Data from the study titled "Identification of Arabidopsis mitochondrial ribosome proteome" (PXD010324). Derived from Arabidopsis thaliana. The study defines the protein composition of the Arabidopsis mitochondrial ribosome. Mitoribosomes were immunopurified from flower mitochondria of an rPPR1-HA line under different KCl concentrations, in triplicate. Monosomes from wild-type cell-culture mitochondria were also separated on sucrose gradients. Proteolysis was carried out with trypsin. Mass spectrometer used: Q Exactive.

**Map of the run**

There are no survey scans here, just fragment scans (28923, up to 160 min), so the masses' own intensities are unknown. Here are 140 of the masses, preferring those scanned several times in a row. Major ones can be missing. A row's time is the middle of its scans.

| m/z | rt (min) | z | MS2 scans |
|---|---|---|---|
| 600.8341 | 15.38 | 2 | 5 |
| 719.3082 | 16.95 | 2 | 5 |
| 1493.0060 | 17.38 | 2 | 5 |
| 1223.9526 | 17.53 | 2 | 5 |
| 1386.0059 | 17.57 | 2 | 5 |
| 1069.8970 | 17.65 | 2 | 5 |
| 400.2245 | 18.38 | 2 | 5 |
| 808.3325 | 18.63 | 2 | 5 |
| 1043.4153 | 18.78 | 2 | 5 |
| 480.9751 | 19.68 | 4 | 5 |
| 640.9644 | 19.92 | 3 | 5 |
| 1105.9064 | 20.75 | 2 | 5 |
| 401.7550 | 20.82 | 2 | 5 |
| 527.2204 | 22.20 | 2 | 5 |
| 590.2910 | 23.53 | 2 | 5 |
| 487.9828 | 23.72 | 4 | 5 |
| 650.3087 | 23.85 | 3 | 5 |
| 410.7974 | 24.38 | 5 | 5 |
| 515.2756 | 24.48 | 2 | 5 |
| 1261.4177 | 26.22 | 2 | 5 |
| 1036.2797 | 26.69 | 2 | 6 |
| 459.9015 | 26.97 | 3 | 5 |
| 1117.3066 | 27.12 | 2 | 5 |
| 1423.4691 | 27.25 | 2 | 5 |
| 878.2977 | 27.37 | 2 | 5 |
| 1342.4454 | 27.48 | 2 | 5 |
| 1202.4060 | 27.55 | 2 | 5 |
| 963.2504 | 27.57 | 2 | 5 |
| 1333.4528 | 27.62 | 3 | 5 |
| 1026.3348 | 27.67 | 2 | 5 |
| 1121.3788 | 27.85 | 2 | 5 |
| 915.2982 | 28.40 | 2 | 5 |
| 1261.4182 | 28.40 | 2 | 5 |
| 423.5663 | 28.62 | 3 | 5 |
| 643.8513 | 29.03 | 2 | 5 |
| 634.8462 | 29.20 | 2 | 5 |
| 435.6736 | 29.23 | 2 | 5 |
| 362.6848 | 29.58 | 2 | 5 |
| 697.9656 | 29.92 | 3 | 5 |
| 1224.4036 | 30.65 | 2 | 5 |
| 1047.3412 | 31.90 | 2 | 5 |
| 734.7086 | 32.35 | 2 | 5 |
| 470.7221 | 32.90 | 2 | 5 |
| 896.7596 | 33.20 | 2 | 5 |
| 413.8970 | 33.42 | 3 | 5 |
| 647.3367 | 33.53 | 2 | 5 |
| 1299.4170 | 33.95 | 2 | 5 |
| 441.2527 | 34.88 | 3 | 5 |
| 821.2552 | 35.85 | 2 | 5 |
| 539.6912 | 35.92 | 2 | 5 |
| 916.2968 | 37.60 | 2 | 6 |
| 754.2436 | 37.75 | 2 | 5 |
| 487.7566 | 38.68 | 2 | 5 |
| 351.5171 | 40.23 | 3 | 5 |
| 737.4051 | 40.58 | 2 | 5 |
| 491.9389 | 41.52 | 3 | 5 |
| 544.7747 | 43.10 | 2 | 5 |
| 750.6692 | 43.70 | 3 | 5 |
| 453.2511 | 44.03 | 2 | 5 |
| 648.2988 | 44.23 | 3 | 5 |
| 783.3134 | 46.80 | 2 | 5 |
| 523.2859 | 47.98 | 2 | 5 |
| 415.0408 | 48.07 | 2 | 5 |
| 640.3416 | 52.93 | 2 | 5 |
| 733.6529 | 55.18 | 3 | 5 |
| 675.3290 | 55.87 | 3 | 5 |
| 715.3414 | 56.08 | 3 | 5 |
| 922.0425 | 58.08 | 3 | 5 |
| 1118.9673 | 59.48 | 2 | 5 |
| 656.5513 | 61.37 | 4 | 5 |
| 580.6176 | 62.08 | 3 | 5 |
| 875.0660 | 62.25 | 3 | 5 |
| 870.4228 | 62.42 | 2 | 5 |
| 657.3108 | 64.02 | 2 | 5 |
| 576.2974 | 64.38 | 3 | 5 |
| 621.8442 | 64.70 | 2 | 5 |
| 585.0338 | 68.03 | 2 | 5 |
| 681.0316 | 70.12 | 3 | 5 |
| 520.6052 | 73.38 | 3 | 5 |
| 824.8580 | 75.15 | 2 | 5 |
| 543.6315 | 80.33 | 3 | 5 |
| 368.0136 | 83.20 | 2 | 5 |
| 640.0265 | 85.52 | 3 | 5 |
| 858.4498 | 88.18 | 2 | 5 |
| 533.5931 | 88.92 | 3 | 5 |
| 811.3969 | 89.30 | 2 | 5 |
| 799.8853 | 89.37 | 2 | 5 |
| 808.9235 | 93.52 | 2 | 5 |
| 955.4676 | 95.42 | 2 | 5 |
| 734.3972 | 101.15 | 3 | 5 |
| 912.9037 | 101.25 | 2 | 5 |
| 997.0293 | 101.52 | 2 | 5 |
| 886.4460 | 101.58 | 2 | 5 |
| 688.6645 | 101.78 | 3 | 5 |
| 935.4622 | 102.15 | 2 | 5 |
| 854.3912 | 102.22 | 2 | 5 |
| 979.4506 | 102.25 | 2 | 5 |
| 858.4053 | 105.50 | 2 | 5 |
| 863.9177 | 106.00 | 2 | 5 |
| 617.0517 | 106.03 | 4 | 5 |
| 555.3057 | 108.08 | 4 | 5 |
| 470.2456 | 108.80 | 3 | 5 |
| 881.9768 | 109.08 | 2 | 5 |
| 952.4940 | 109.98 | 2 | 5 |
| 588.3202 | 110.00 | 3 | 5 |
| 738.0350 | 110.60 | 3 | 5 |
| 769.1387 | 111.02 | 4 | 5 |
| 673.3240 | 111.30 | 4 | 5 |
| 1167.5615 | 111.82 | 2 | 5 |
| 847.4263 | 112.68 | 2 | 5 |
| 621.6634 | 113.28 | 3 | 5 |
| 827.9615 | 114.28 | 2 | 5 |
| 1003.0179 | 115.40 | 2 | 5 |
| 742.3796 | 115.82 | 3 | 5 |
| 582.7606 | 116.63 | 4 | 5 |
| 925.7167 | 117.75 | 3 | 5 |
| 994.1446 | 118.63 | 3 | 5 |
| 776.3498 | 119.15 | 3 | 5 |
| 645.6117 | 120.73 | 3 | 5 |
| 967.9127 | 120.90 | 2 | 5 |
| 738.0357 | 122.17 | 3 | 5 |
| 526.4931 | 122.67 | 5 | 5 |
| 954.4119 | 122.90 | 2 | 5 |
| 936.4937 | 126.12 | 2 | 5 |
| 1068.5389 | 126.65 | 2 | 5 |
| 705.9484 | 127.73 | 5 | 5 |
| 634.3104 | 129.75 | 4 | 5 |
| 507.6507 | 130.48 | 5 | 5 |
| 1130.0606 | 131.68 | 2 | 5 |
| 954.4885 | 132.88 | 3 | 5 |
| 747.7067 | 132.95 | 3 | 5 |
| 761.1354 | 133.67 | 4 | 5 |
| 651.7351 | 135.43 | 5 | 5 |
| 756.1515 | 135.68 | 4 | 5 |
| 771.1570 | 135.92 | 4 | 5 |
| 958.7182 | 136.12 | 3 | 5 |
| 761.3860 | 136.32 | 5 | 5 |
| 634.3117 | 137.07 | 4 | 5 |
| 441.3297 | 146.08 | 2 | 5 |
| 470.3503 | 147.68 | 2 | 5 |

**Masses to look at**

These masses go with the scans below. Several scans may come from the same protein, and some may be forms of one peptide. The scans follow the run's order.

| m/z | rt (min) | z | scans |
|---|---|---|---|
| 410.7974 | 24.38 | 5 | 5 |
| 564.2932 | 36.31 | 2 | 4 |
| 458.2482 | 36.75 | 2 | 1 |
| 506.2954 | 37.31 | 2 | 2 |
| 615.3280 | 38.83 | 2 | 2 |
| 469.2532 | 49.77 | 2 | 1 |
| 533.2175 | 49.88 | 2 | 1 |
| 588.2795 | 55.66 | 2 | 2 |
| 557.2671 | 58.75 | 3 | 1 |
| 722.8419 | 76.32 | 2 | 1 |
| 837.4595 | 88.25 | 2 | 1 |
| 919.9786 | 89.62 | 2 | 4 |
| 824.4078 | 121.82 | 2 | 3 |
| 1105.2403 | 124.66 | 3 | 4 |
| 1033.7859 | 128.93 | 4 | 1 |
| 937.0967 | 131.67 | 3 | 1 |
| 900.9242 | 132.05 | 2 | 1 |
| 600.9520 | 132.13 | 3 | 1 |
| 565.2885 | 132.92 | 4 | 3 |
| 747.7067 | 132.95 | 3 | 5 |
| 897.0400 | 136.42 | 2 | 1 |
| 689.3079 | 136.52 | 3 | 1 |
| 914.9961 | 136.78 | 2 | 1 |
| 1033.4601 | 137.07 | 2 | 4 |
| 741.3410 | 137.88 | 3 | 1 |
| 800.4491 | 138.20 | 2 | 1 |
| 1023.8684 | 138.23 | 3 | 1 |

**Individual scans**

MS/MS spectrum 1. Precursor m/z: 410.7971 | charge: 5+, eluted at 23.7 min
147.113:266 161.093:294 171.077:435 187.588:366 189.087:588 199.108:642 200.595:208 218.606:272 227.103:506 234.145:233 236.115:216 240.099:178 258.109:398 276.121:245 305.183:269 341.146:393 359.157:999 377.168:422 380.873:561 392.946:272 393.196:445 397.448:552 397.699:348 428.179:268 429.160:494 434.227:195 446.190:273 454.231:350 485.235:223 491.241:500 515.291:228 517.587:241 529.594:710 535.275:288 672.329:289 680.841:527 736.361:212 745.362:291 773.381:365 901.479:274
Fragment ions: none made
Sequence: none found

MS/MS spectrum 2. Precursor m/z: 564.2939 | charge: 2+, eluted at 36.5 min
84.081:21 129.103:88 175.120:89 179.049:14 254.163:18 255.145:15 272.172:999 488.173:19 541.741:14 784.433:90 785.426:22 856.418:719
Fragment ions:
mz,ion
175.120,y1
254.163,y2-18
255.145,y2-17
272.172,y2
784.433,y6
856.418,b7
Sequence: (ac)-EATRNLEPR
Est. probability: 90%
Source protein: RNA polymerase sigma factor (AT9943_LOCUS8705, A0A7G2EHY7)

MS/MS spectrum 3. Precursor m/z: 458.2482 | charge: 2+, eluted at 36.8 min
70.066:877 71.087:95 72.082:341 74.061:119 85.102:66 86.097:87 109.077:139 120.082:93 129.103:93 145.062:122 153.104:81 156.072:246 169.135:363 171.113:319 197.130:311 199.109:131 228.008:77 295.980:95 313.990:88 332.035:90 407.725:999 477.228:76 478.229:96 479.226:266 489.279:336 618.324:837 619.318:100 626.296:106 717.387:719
Fragment ions:
mz,ion
70.066,P immonium
72.082,V immonium
74.061,a1
86.097,L/I immonium
169.135,int PV-28
171.113,a2
197.130,int PV
199.109,b2
407.725,y7(2+)
489.279,y4
618.324,y5
717.387,y6
Sequence: TPVENSLR
Est. probability: 99%
Source protein: Heat shock 70 kDa protein 7, chloroplastic (HSP70-7, Q9LTX9) (or a close relative)

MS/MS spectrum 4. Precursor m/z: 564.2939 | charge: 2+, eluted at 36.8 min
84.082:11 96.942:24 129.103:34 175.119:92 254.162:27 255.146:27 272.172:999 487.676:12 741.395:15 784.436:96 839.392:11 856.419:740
Same precursor as scan 2 and at about the same time. Recurring here: that scan's b7, y1, y2 and y6.
Fragment ions:
mz,ion
175.119,y1
254.162,y2-18
255.146,y2-17
272.172,y2
784.436,y6
839.392,b7-17
856.419,b7
Sequence: (ac)-EATRNLEPR
Est. probability: 85%
Lower-ranked matches: GSPETLRDPR (10%)
Source protein: RNA polymerase sigma factor (AT9943_LOCUS8705, A0A7G2EHY7)

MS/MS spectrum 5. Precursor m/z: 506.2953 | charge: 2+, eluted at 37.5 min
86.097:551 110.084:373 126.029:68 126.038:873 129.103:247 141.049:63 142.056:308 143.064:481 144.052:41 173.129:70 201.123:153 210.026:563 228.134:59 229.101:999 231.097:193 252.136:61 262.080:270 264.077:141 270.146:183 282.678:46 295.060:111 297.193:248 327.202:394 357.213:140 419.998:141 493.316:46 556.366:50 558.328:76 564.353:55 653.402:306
Fragment ions:
mz,ion
86.097,L/I immonium
173.129,a2
201.123,b2
270.146,b3-18
297.193,int PAK
327.202,y7(2+)
357.213,y4
493.316,int PAKPV
564.353,int PAKPVA
653.402,y7
Sequence: LSSAPAKPVAA
Est. probability: 70%
Lower-ranked matches: another sequence or form (30%)
Source protein: Small ribosomal subunit protein eS6y (RPS6B, P51430), if the peptide is right

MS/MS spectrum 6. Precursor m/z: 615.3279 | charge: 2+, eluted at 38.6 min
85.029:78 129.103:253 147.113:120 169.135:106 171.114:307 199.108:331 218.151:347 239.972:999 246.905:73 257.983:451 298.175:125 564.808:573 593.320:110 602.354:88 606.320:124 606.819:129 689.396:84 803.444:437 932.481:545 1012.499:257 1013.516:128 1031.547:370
Against scan 3, this peptide measures about 314.16 Da heavier. Shared peaks include that scan's b2. Moved by the same mass, divided by the ion's charge: scan 3's y4 to 803.444 (y7 here), y5 to 932.481 (y8 here), y6 to 1031.547 (y9 here), y7(2+) to 564.808 (y10(2+) here).
Fragment ions:
mz,ion
129.103,y1-18
147.113,y1
171.114,a2
199.108,b2
218.151,y2
298.175,b3
564.808,y10(2+)
602.354,y5
606.320,prec-18(2+)
606.819,prec-17(2+)
689.396,y6
803.444,y7
932.481,y8
1012.499,b9
1031.547,y9
Sequence: TPVENSLRDAK
Est. probability: 99%
Source protein: Heat shock 70 kDa protein 7, chloroplastic (HSP70-7, Q9LTX9) (or a close relative)

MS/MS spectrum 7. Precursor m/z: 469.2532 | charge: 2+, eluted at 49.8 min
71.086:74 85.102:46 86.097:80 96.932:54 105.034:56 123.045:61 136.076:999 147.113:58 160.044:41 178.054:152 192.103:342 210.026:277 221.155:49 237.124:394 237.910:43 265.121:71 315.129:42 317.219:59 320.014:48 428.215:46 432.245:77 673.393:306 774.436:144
Fragment ions:
mz,ion
86.097,L/I immonium
136.076,Y immonium
147.113,y1
237.124,a2
265.121,b2
317.219,y3
432.245,y4
673.393,y7
774.436,y8
Sequence: YTGAIDAVK
Est. probability: 99%
Source protein: Mitochondrial carnitine/acylcarnitine carrier-like protein (BOU, Q93XM7)

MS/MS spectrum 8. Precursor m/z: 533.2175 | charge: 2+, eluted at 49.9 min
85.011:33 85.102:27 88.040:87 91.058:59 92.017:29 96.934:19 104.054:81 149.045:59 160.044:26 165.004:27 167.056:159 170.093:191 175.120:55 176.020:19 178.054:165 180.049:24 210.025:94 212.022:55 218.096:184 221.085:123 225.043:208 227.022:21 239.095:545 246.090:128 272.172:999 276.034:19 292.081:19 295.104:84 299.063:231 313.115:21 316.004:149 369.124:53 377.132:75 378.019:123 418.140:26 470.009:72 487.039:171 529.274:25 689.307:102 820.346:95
Fragment ions:
mz,ion
88.040,D immonium
104.054,M immonium
175.120,y1
218.096,a2
246.090,b2
272.172,y2
377.132,b3
418.140,int C(cam)AAD
529.274,y5
689.307,y6
820.346,y7
Sequence: NMMC(cam)AADPR
Est. probability: 99%
Source protein: Tubulin beta-3 chain (TUBB3, Q9ASR0) (or a close relative)

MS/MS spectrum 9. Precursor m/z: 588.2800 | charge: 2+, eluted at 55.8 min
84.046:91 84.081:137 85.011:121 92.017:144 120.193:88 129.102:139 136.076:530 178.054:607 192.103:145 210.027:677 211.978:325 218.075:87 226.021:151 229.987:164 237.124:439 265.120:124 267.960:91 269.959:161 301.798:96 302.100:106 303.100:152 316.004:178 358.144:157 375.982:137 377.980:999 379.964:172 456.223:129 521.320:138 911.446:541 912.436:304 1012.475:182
Fragment ions:
mz,ion
84.081,K-17 immonium
129.102,y1-18
136.076,Y immonium
237.124,a2
265.120,b2
456.223,y8(2+)
521.320,y4
911.446,y8
1012.475,y9
Sequence: YTGSMDAFRK
Est. probability: 70%
Lower-ranked matches: another sequence or form (30%)
Source protein: Mitochondrial carnitine/acylcarnitine carrier-like protein (BOU, Q93XM7), if the peptide is right

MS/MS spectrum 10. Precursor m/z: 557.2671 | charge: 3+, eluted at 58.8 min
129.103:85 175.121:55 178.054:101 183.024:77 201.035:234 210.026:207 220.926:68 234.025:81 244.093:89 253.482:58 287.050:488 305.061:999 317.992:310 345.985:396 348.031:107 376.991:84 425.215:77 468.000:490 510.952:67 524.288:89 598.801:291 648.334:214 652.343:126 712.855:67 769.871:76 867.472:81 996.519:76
Fragment ions:
mz,ion
175.121,y1
425.215,y3
524.288,y4
598.801,y10(2+)
648.334,y11(2+)
652.343,y5
712.855,y12(2+)
769.871,y13(2+)
867.472,y7
996.519,y8
Sequence: MNEVAEESKQVSYR
Est. probability: 99%
Source protein: Heat shock 70 kDa protein 7, chloroplastic (HSP70-7, Q9LTX9)

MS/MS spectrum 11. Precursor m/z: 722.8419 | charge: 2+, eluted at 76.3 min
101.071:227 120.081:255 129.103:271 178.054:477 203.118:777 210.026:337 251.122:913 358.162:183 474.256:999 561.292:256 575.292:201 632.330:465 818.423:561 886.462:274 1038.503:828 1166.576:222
Fragment ions:
mz,ion
101.071,Q immonium
120.081,F immonium
129.103,y1-18
251.122,a2
474.256,y4
561.292,y5
632.330,y6
818.423,y8
1038.503,y10
1166.576,y11
Sequence: FMQGYSVASPTEK
Est. probability: 99%
Source protein: Pentatricopeptide repeat-containing protein At3g61520, mitochondrial (At3g61520, Q9M316) (or a close relative)

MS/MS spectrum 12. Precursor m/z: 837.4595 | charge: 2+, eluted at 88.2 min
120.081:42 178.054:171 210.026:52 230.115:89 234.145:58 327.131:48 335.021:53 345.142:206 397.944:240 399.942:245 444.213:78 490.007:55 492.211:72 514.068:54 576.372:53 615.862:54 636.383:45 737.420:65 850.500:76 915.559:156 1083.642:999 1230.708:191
Fragment ions: none made
Sequence: unidentified

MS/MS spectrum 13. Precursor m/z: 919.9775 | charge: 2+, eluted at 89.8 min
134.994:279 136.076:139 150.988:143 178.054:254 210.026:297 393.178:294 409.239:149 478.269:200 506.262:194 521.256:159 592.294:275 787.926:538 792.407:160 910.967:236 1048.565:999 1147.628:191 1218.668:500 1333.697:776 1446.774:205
Compared with scan 7, this peptide measures about 901.45 Da heavier. Moved by the same mass: that scan's y1 to 1048.565 (y10 here), y3 to 1218.668 (y12 here), y4 to 1333.697 (y13 here).
Fragment ions:
mz,ion
136.076,Y immonium
393.178,b4
478.269,a5
506.262,b5
521.256,y5
592.294,y6
787.926,y16(2+)
792.407,y8
910.967,prec-18(2+)
1048.565,y10
1147.628,y11
1218.668,y12
1333.697,y13
1446.774,y14
Sequence: YTGAIDAVKQTVASEGTK
Est. probability: 99%
Source protein: Mitochondrial carnitine/acylcarnitine carrier-like protein (BOU, Q93XM7)

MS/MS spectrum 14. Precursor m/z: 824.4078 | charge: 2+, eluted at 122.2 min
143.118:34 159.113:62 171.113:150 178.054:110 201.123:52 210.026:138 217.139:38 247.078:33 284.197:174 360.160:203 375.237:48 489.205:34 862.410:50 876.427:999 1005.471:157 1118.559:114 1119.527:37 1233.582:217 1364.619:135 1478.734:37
Fragment ions:
mz,ion
143.118,a2
171.113,b2
201.123,int SL
247.078,int MD
284.197,b3
360.160,int LMD
375.237,y3
489.205,int MDLE
876.427,y8
1005.471,y9
1118.559,y10
1233.582,y11
1364.619,y12
Sequence: AVLMDLEPGTMDSLR
Est. probability: 70%
Lower-ranked matches: AVLMDLEPGTMDSIR (25%)
Source protein: Tubulin beta-3 chain (TUBB3, Q9ASR0) (or a close relative)

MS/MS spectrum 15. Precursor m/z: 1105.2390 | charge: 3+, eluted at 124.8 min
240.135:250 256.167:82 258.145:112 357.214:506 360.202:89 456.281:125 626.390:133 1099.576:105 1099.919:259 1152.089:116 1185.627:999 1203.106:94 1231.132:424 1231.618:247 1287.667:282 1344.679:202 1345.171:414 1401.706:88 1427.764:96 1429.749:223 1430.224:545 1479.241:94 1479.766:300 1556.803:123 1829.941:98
Fragment ions:
mz,ion
240.135,b2-18
256.167,int VVG
258.145,b2
357.214,b3
360.202,y3
456.281,b4
626.390,b6
1099.576,prec-17(3+)
1099.919,prec-17(3+)+i
1185.627,y11
1344.679,y27(2+)
1345.171,y27(2+)+i
1427.764,y14
1479.241,y30(2+)
1556.803,y15
1829.941,y18
Sequence: EKVVGIDLGTTNSAVAAMEGGKPTIVTNAEGQR
Est. probability: 90%
Source protein: Heat shock 70 kDa protein 7, chloroplastic (HSP70-7, Q9LTX9) (or a close relative)

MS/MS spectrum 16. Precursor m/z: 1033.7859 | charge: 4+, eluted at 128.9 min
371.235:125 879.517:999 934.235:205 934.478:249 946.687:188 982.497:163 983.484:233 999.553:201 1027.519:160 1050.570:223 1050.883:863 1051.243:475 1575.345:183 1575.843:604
Fragment ions:
mz,ion
879.517,y8
983.484,b10
999.553,y18(2+)
1050.570,y29(3+)
1575.345,y29(2+)
1575.843,y29(2+)+i
Sequence: TSPLPESN(deam)GVPEGNIESNVVISHEEEAPILIPTHGIAKR
Est. probability: 30%
Lower-ranked matches: TSPLPESNGVPEGNIESN(deam)VVISHEEEAPILIPTHGIAKR (15%); TSPLPESNGVPEGN(deam)IESNVVISHEEEAPILIPTHGIAKR (15%); another sequence or form (40%)
Source protein: Uncharacterized protein (AXX17_At4g21220, A0A178V330), if the peptide is right

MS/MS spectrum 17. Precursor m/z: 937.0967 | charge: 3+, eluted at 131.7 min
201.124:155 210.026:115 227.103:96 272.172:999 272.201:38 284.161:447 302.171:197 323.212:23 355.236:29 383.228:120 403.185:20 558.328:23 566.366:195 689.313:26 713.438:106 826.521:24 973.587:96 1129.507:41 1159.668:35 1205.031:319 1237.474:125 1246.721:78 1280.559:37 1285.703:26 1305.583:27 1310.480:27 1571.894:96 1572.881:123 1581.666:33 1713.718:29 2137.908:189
Fragment ions:
mz,ion
201.124,b2
227.103,int PE
272.172,y2
284.161,b3-18
302.171,b3
383.228,b4-18
689.313,y6
1205.031,y20(2+)
1280.559,y11
1581.666,y13
Sequence: SLTVPELTQQMWDSKNMMC(cam)AADPR
Est. probability: 90%
Source protein: Tubulin beta-3 chain (TUBB3, Q9ASR0) (or a close relative)

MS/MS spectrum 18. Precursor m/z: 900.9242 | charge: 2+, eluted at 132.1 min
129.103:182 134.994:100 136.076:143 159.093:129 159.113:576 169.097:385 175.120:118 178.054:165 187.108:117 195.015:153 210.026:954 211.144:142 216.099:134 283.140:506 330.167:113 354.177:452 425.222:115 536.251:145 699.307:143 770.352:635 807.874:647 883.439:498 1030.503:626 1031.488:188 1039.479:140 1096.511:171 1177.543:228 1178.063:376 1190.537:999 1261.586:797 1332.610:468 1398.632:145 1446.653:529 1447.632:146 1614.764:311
Fragment ions:
mz,ion
136.076,Y immonium
159.113,a2
169.097,b2-18
175.120,y1
187.108,b2
283.140,int PAN
354.177,int PANA
536.251,y4
699.307,y5
770.352,y6
807.874,y14(2+)
883.439,y7
1030.503,y8
1031.488,b10
1190.537,y9
1261.586,y10
1332.610,y11
1446.653,y12
1614.764,y14
Sequence: SVPANAAC(cam)FLAYEMTR
Est. probability: 99%
Source protein: Mitochondrial carnitine/acylcarnitine carrier-like protein (BOU, Q93XM7)

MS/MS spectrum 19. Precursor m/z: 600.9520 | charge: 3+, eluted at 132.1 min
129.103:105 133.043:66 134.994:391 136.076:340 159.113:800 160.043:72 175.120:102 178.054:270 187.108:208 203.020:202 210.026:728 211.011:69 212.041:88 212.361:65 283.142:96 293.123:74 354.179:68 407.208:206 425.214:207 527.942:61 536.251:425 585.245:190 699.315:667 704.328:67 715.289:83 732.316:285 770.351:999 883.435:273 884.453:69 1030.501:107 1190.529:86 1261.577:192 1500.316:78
Same neutral mass as scan 18, at another charge and at about the same time. Recurring here: scan 18's y1, y4, y5, y6, y7, y8, y9 and y10.
Fragment ions:
mz,ion
133.043,C(cam) immonium
136.076,Y immonium
159.113,a2
175.120,y1
187.108,b2
283.142,int PAN
354.179,int PANA
407.208,y3
425.214,int PANAA
536.251,y4
585.245,int PANAAC(cam)
699.315,y5
770.351,y6
883.435,y7
1030.501,y8
1190.529,y9
1261.577,y10
Sequence: SVPANAAC(cam)FLAYEMTR
Est. probability: 99%
Source protein: Mitochondrial carnitine/acylcarnitine carrier-like protein (BOU, Q93XM7)

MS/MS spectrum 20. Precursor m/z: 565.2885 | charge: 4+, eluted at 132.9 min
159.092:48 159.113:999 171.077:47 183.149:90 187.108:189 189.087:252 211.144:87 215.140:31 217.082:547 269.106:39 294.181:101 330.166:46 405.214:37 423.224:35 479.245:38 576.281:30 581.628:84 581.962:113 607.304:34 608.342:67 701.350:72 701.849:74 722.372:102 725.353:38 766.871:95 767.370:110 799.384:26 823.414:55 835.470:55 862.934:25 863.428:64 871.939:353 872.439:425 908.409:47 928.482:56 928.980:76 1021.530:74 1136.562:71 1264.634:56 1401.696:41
Fragment ions:
mz,ion
159.092,W immonium
159.113,a2
183.149,int LP-28
187.108,b2
189.087,int SE-28
211.144,int LP
217.082,int SE
269.106,int MH
294.181,y2
330.166,int SEL
405.214,y3-18
423.224,y3
479.245,int PIMH
581.628,y14(3+)
581.962,y14(3+)+i
607.304,int PIMHQ
608.342,y5
701.350,y11(2+)
701.849,y11(2+)+i
766.871,y12(2+)
767.370,y12(2+)+i
823.414,y13(2+)
835.470,y7
862.934,y14-18(2+)
863.428,y14-17(2+)
871.939,y14(2+)
872.439,y14(2+)+i
928.482,y15(2+)
928.980,y15(2+)+i
1264.634,y10
1401.696,y11
Sequence: SVSELPIMHQDWLNGKEFK
Est. probability: 99%

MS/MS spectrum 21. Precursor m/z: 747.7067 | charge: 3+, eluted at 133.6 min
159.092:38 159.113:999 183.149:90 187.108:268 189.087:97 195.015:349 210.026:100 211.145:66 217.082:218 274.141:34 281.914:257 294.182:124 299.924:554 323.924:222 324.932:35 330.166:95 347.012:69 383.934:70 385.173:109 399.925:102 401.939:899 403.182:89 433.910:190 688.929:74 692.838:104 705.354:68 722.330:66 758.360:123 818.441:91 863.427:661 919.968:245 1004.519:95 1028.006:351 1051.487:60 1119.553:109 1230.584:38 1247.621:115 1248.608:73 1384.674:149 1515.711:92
Relative to scan 20, the neutral mass is about 17.03 Da lighter. Recurring here: that scan's b2 and y2. Shifted by that mass, divided by the ion's charge: that scan's y7 to 818.441, y10 to 1247.621, y11 to 1384.674, y11(2+) to 692.838, y12(2+) to 758.360.
Fragment ions:
mz,ion
159.092,W immonium
159.113,a2
183.149,int LP-28
187.108,b2
189.087,int SE-28
211.145,int LP
217.082,int SE
274.141,b3
294.182,y2
330.166,int SEL
385.173,b4-18
403.182,b4
692.838,y11(2+)
705.354,y6
722.330,int PIMHQD
758.360,y12(2+)
818.441,y7
863.427,y14(2+)
919.968,y15(2+)
1004.519,y8
1028.006,y17(2+)
1119.553,y9
1230.584,y10-17
1247.621,y10
1384.674,y11
1515.711,y12
Sequence: SVSELPIMHQDWLN(-nh3)GKEFK
Est. probability: 70%
Lower-ranked matches: another sequence or form (30%)

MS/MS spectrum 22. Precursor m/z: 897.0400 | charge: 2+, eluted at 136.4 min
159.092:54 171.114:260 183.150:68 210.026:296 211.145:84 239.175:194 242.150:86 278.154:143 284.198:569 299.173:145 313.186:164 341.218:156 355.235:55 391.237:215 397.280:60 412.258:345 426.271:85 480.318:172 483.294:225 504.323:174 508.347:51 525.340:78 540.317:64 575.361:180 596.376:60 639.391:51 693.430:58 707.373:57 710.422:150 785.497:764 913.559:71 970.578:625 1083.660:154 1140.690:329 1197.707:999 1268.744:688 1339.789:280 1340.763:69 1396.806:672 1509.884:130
Fragment ions:
mz,ion
171.114,b2
183.150,int PL-28
211.145,int PL
242.150,int LGA
278.154,y2
284.198,b3
299.173,int IGQ
313.186,int LGAA
355.235,int AILG
391.237,y3
397.280,b4
504.323,y4
508.347,int PLALL
525.340,b6
575.361,y5
596.376,b7
639.391,int PLALLM
710.422,b9
785.497,y7
913.559,y8
970.578,y9
1083.660,y10
1140.690,y11
1197.707,y12
1268.744,y13
1339.789,y14
1396.806,y15
1509.884,y16
Sequence: VAILGAAGGIGQPLALLMK
Est. probability: 99%
Source protein: Malate dehydrogenase 1, mitochondrial (At1g53240, Q9ZP06)

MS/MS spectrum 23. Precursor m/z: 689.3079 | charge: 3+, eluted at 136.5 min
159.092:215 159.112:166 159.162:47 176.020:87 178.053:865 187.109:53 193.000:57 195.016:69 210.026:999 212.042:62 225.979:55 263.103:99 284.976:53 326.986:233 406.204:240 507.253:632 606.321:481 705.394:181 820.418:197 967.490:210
Fragment ions:
mz,ion
159.092,W immonium
263.103,int FD
406.204,y4
507.253,y5
606.321,y6
705.394,y7
820.418,y8
967.490,y9
Sequence: TSWFSC(cam)C(cam)GLFDVVTGSSR
Est. probability: 90%
Source protein: Uncharacterized protein (AXX17_At4g21220, A0A178V330)

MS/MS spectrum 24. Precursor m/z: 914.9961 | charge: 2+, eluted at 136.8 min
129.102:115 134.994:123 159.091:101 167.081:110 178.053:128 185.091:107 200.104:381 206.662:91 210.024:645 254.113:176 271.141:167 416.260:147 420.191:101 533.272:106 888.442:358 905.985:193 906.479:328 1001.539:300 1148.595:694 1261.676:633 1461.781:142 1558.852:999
Fragment ions:
mz,ion
167.081,int PS-18
185.091,int PS
200.104,b2
254.113,b3-17
271.141,b3
416.260,y4
888.442,y8
905.985,prec-18(2+)
906.479,prec-17(2+)
1001.539,y9
1148.595,y10
1261.676,y11
1461.781,y13
1558.852,y14
Sequence: QAAPSIIFIDEIDAIGR
Est. probability: 99%
Source protein: ATP-dependent zinc metalloprotease FTSH 3, mitochondrial (FTSH3, Q84WU8)

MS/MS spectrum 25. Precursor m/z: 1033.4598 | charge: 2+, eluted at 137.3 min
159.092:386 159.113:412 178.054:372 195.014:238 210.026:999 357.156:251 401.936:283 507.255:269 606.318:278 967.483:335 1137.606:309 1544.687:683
Same neutral mass as scan 23, in a different charge state. Shared peaks include scan 23's y5, y6 and y9.
Fragment ions:
mz,ion
159.092,W immonium
357.156,b3-18
507.255,y5
606.318,y6
967.483,y9
1137.606,y11
1544.687,y14
Sequence: TSWFSC(cam)C(cam)GLFDVVTGSSR
Est. probability: 90%
Source protein: Uncharacterized protein (AXX17_At4g21220, A0A178V330)

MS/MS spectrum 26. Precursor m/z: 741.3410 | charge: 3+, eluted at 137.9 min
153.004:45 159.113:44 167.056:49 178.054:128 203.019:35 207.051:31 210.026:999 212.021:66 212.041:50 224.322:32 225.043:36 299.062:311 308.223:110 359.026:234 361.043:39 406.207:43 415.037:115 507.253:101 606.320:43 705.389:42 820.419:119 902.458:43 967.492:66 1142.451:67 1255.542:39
Compared with scan 25, the neutral mass is about 156.10 Da heavier. Shared peaks include that scan's y5, y6 and y9.
Fragment ions:
mz,ion
406.207,y4
507.253,y5
606.320,y6
705.389,y7
820.419,y8
967.492,y9
1142.451,b9
1255.542,b10
Sequence: RTSWFSC(cam)C(cam)GLFDVVTGSSR
Est. probability: 90%
Source protein: Uncharacterized protein (AXX17_At4g21220, A0A178V330)

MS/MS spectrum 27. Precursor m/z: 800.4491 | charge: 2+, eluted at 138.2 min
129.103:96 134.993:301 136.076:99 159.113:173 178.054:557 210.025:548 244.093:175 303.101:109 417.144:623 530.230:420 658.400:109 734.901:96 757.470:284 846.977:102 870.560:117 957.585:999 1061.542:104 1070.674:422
Fragment ions:
mz,ion
244.093,int EN
303.101,b2
417.144,b3
530.230,b4
658.400,y5
757.470,y6
870.560,y7
957.585,y8
1070.674,y9
Sequence: (ac)-MENLISLVNKIQR
Est. probability: 99%
Source protein: Phragmoplastin DRP1A (DRP1A, P42697)

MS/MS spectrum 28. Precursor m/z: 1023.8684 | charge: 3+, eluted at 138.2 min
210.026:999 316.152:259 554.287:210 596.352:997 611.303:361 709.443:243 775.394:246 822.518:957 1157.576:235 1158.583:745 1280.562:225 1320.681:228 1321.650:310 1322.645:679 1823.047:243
Fragment ions:
mz,ion
316.152,b3
596.352,y6
709.443,y7
822.518,y8
1280.562,b12
1321.650,b26(2+)
Sequence: SEVVGYMGDDNLAKALEGADLVIIPAGVPR
Est. probability: 60%
Lower-ranked matches: another sequence or form (40%)
Source protein: Malate dehydrogenase 1, mitochondrial (At1g53240, Q9ZP06), if the peptide is right

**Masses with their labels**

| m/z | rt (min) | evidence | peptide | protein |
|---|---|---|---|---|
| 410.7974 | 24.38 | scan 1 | no label | - |
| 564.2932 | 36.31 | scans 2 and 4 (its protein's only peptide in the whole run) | (ac)-EATRNLEPR | RNA polymerase sigma factor (A0A7G2EHY7) (rests on one peptide) |
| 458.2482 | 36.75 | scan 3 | TPVENSLR | HSP70-7 (or a close relative) |
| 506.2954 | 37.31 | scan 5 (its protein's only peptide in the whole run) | LSSAPAKPVAA (uncertain) | RPS6B, if the peptide is right (rests on one peptide) |
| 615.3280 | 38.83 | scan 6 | TPVENSLRDAK | HSP70-7 (or a close relative) |
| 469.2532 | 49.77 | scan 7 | YTGAIDAVK | BOU |
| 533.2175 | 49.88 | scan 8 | NMMC(cam)AADPR | TUBB3 (or a close relative) |
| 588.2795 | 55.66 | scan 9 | YTGSMDAFRK (uncertain) | BOU, if the peptide is right |
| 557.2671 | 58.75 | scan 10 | MNEVAEESKQVSYR | HSP70-7 |
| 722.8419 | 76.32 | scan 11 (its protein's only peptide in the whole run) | FMQGYSVASPTEK | At3g61520 (or a close relative) (rests on one peptide) |
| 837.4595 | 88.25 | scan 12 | no label | - |
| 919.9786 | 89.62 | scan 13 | YTGAIDAVKQTVASEGTK | BOU |
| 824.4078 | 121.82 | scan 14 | AVLMDLEPGTMDSLR (I or L uncertain) | TUBB3 (or a close relative) |
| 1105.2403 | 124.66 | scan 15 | EKVVGIDLGTTNSAVAAMEGGKPTIVTNAEGQR | HSP70-7 (or a close relative) |
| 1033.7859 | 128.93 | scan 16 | TSPLPESN(deam)GVPEGNIESNVVISHEEEAPILIPTHGIAKR (only a guess) | Uncharacterized protein (A0A178V330), if the peptide is right |
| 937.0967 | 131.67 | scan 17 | SLTVPELTQQMWDSKNMMC(cam)AADPR | TUBB3 (or a close relative) |
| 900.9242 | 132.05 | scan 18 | SVPANAAC(cam)FLAYEMTR | BOU |
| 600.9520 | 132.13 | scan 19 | SVPANAAC(cam)FLAYEMTR | BOU |
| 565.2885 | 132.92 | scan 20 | SVSELPIMHQDWLNGKEFK | - |
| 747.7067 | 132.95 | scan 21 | SVSELPIMHQDWLN(-nh3)GKEFK (uncertain) | - |
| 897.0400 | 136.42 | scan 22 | VAILGAAGGIGQPLALLMK | At1g53240 |
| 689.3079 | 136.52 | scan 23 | TSWFSC(cam)C(cam)GLFDVVTGSSR | Uncharacterized protein (A0A178V330) |
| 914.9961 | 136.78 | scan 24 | QAAPSIIFIDEIDAIGR | FTSH3 |
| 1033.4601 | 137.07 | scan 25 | TSWFSC(cam)C(cam)GLFDVVTGSSR | Uncharacterized protein (A0A178V330) |
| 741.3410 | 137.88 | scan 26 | RTSWFSC(cam)C(cam)GLFDVVTGSSR | Uncharacterized protein (A0A178V330) |
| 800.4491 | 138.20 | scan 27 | (ac)-MENLISLVNKIQR | DRP1A |
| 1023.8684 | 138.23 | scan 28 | SEVVGYMGDDNLAKALEGADLVIIPAGVPR (uncertain) | At1g53240, if the peptide is right |

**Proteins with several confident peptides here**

- Scans 3, 6, 10 and 15: 4 peptides of Heat shock 70 kDa protein 7, chloroplastic (HSP70-7, Q9LTX9). These scans cover residues 78-110, 153-166 and 389-399 of its 718 residues. 3 of the peptides could also come from a close relative.
- Scans 7, 13, 18 and 19: 3 peptides of Mitochondrial carnitine/acylcarnitine carrier-like protein (BOU, Q93XM7). These scans cover residues 46-63 and 281-296 of its 300 residues. Scan 9 may belong here too.
- Scans 8, 14 and 17: 3 peptides of Tubulin beta-3 chain (TUBB3, Q9ASR0). These scans cover residues 63-77 and 283-306 of its 450 residues. Each could also come from a close relative.
- Scans 23, 25 and 26: 2 peptides of Uncharacterized protein (AXX17_At4g21220, A0A178V330). These scans cover residues 245-263 of its 263 residues. Scan 16 may belong here too.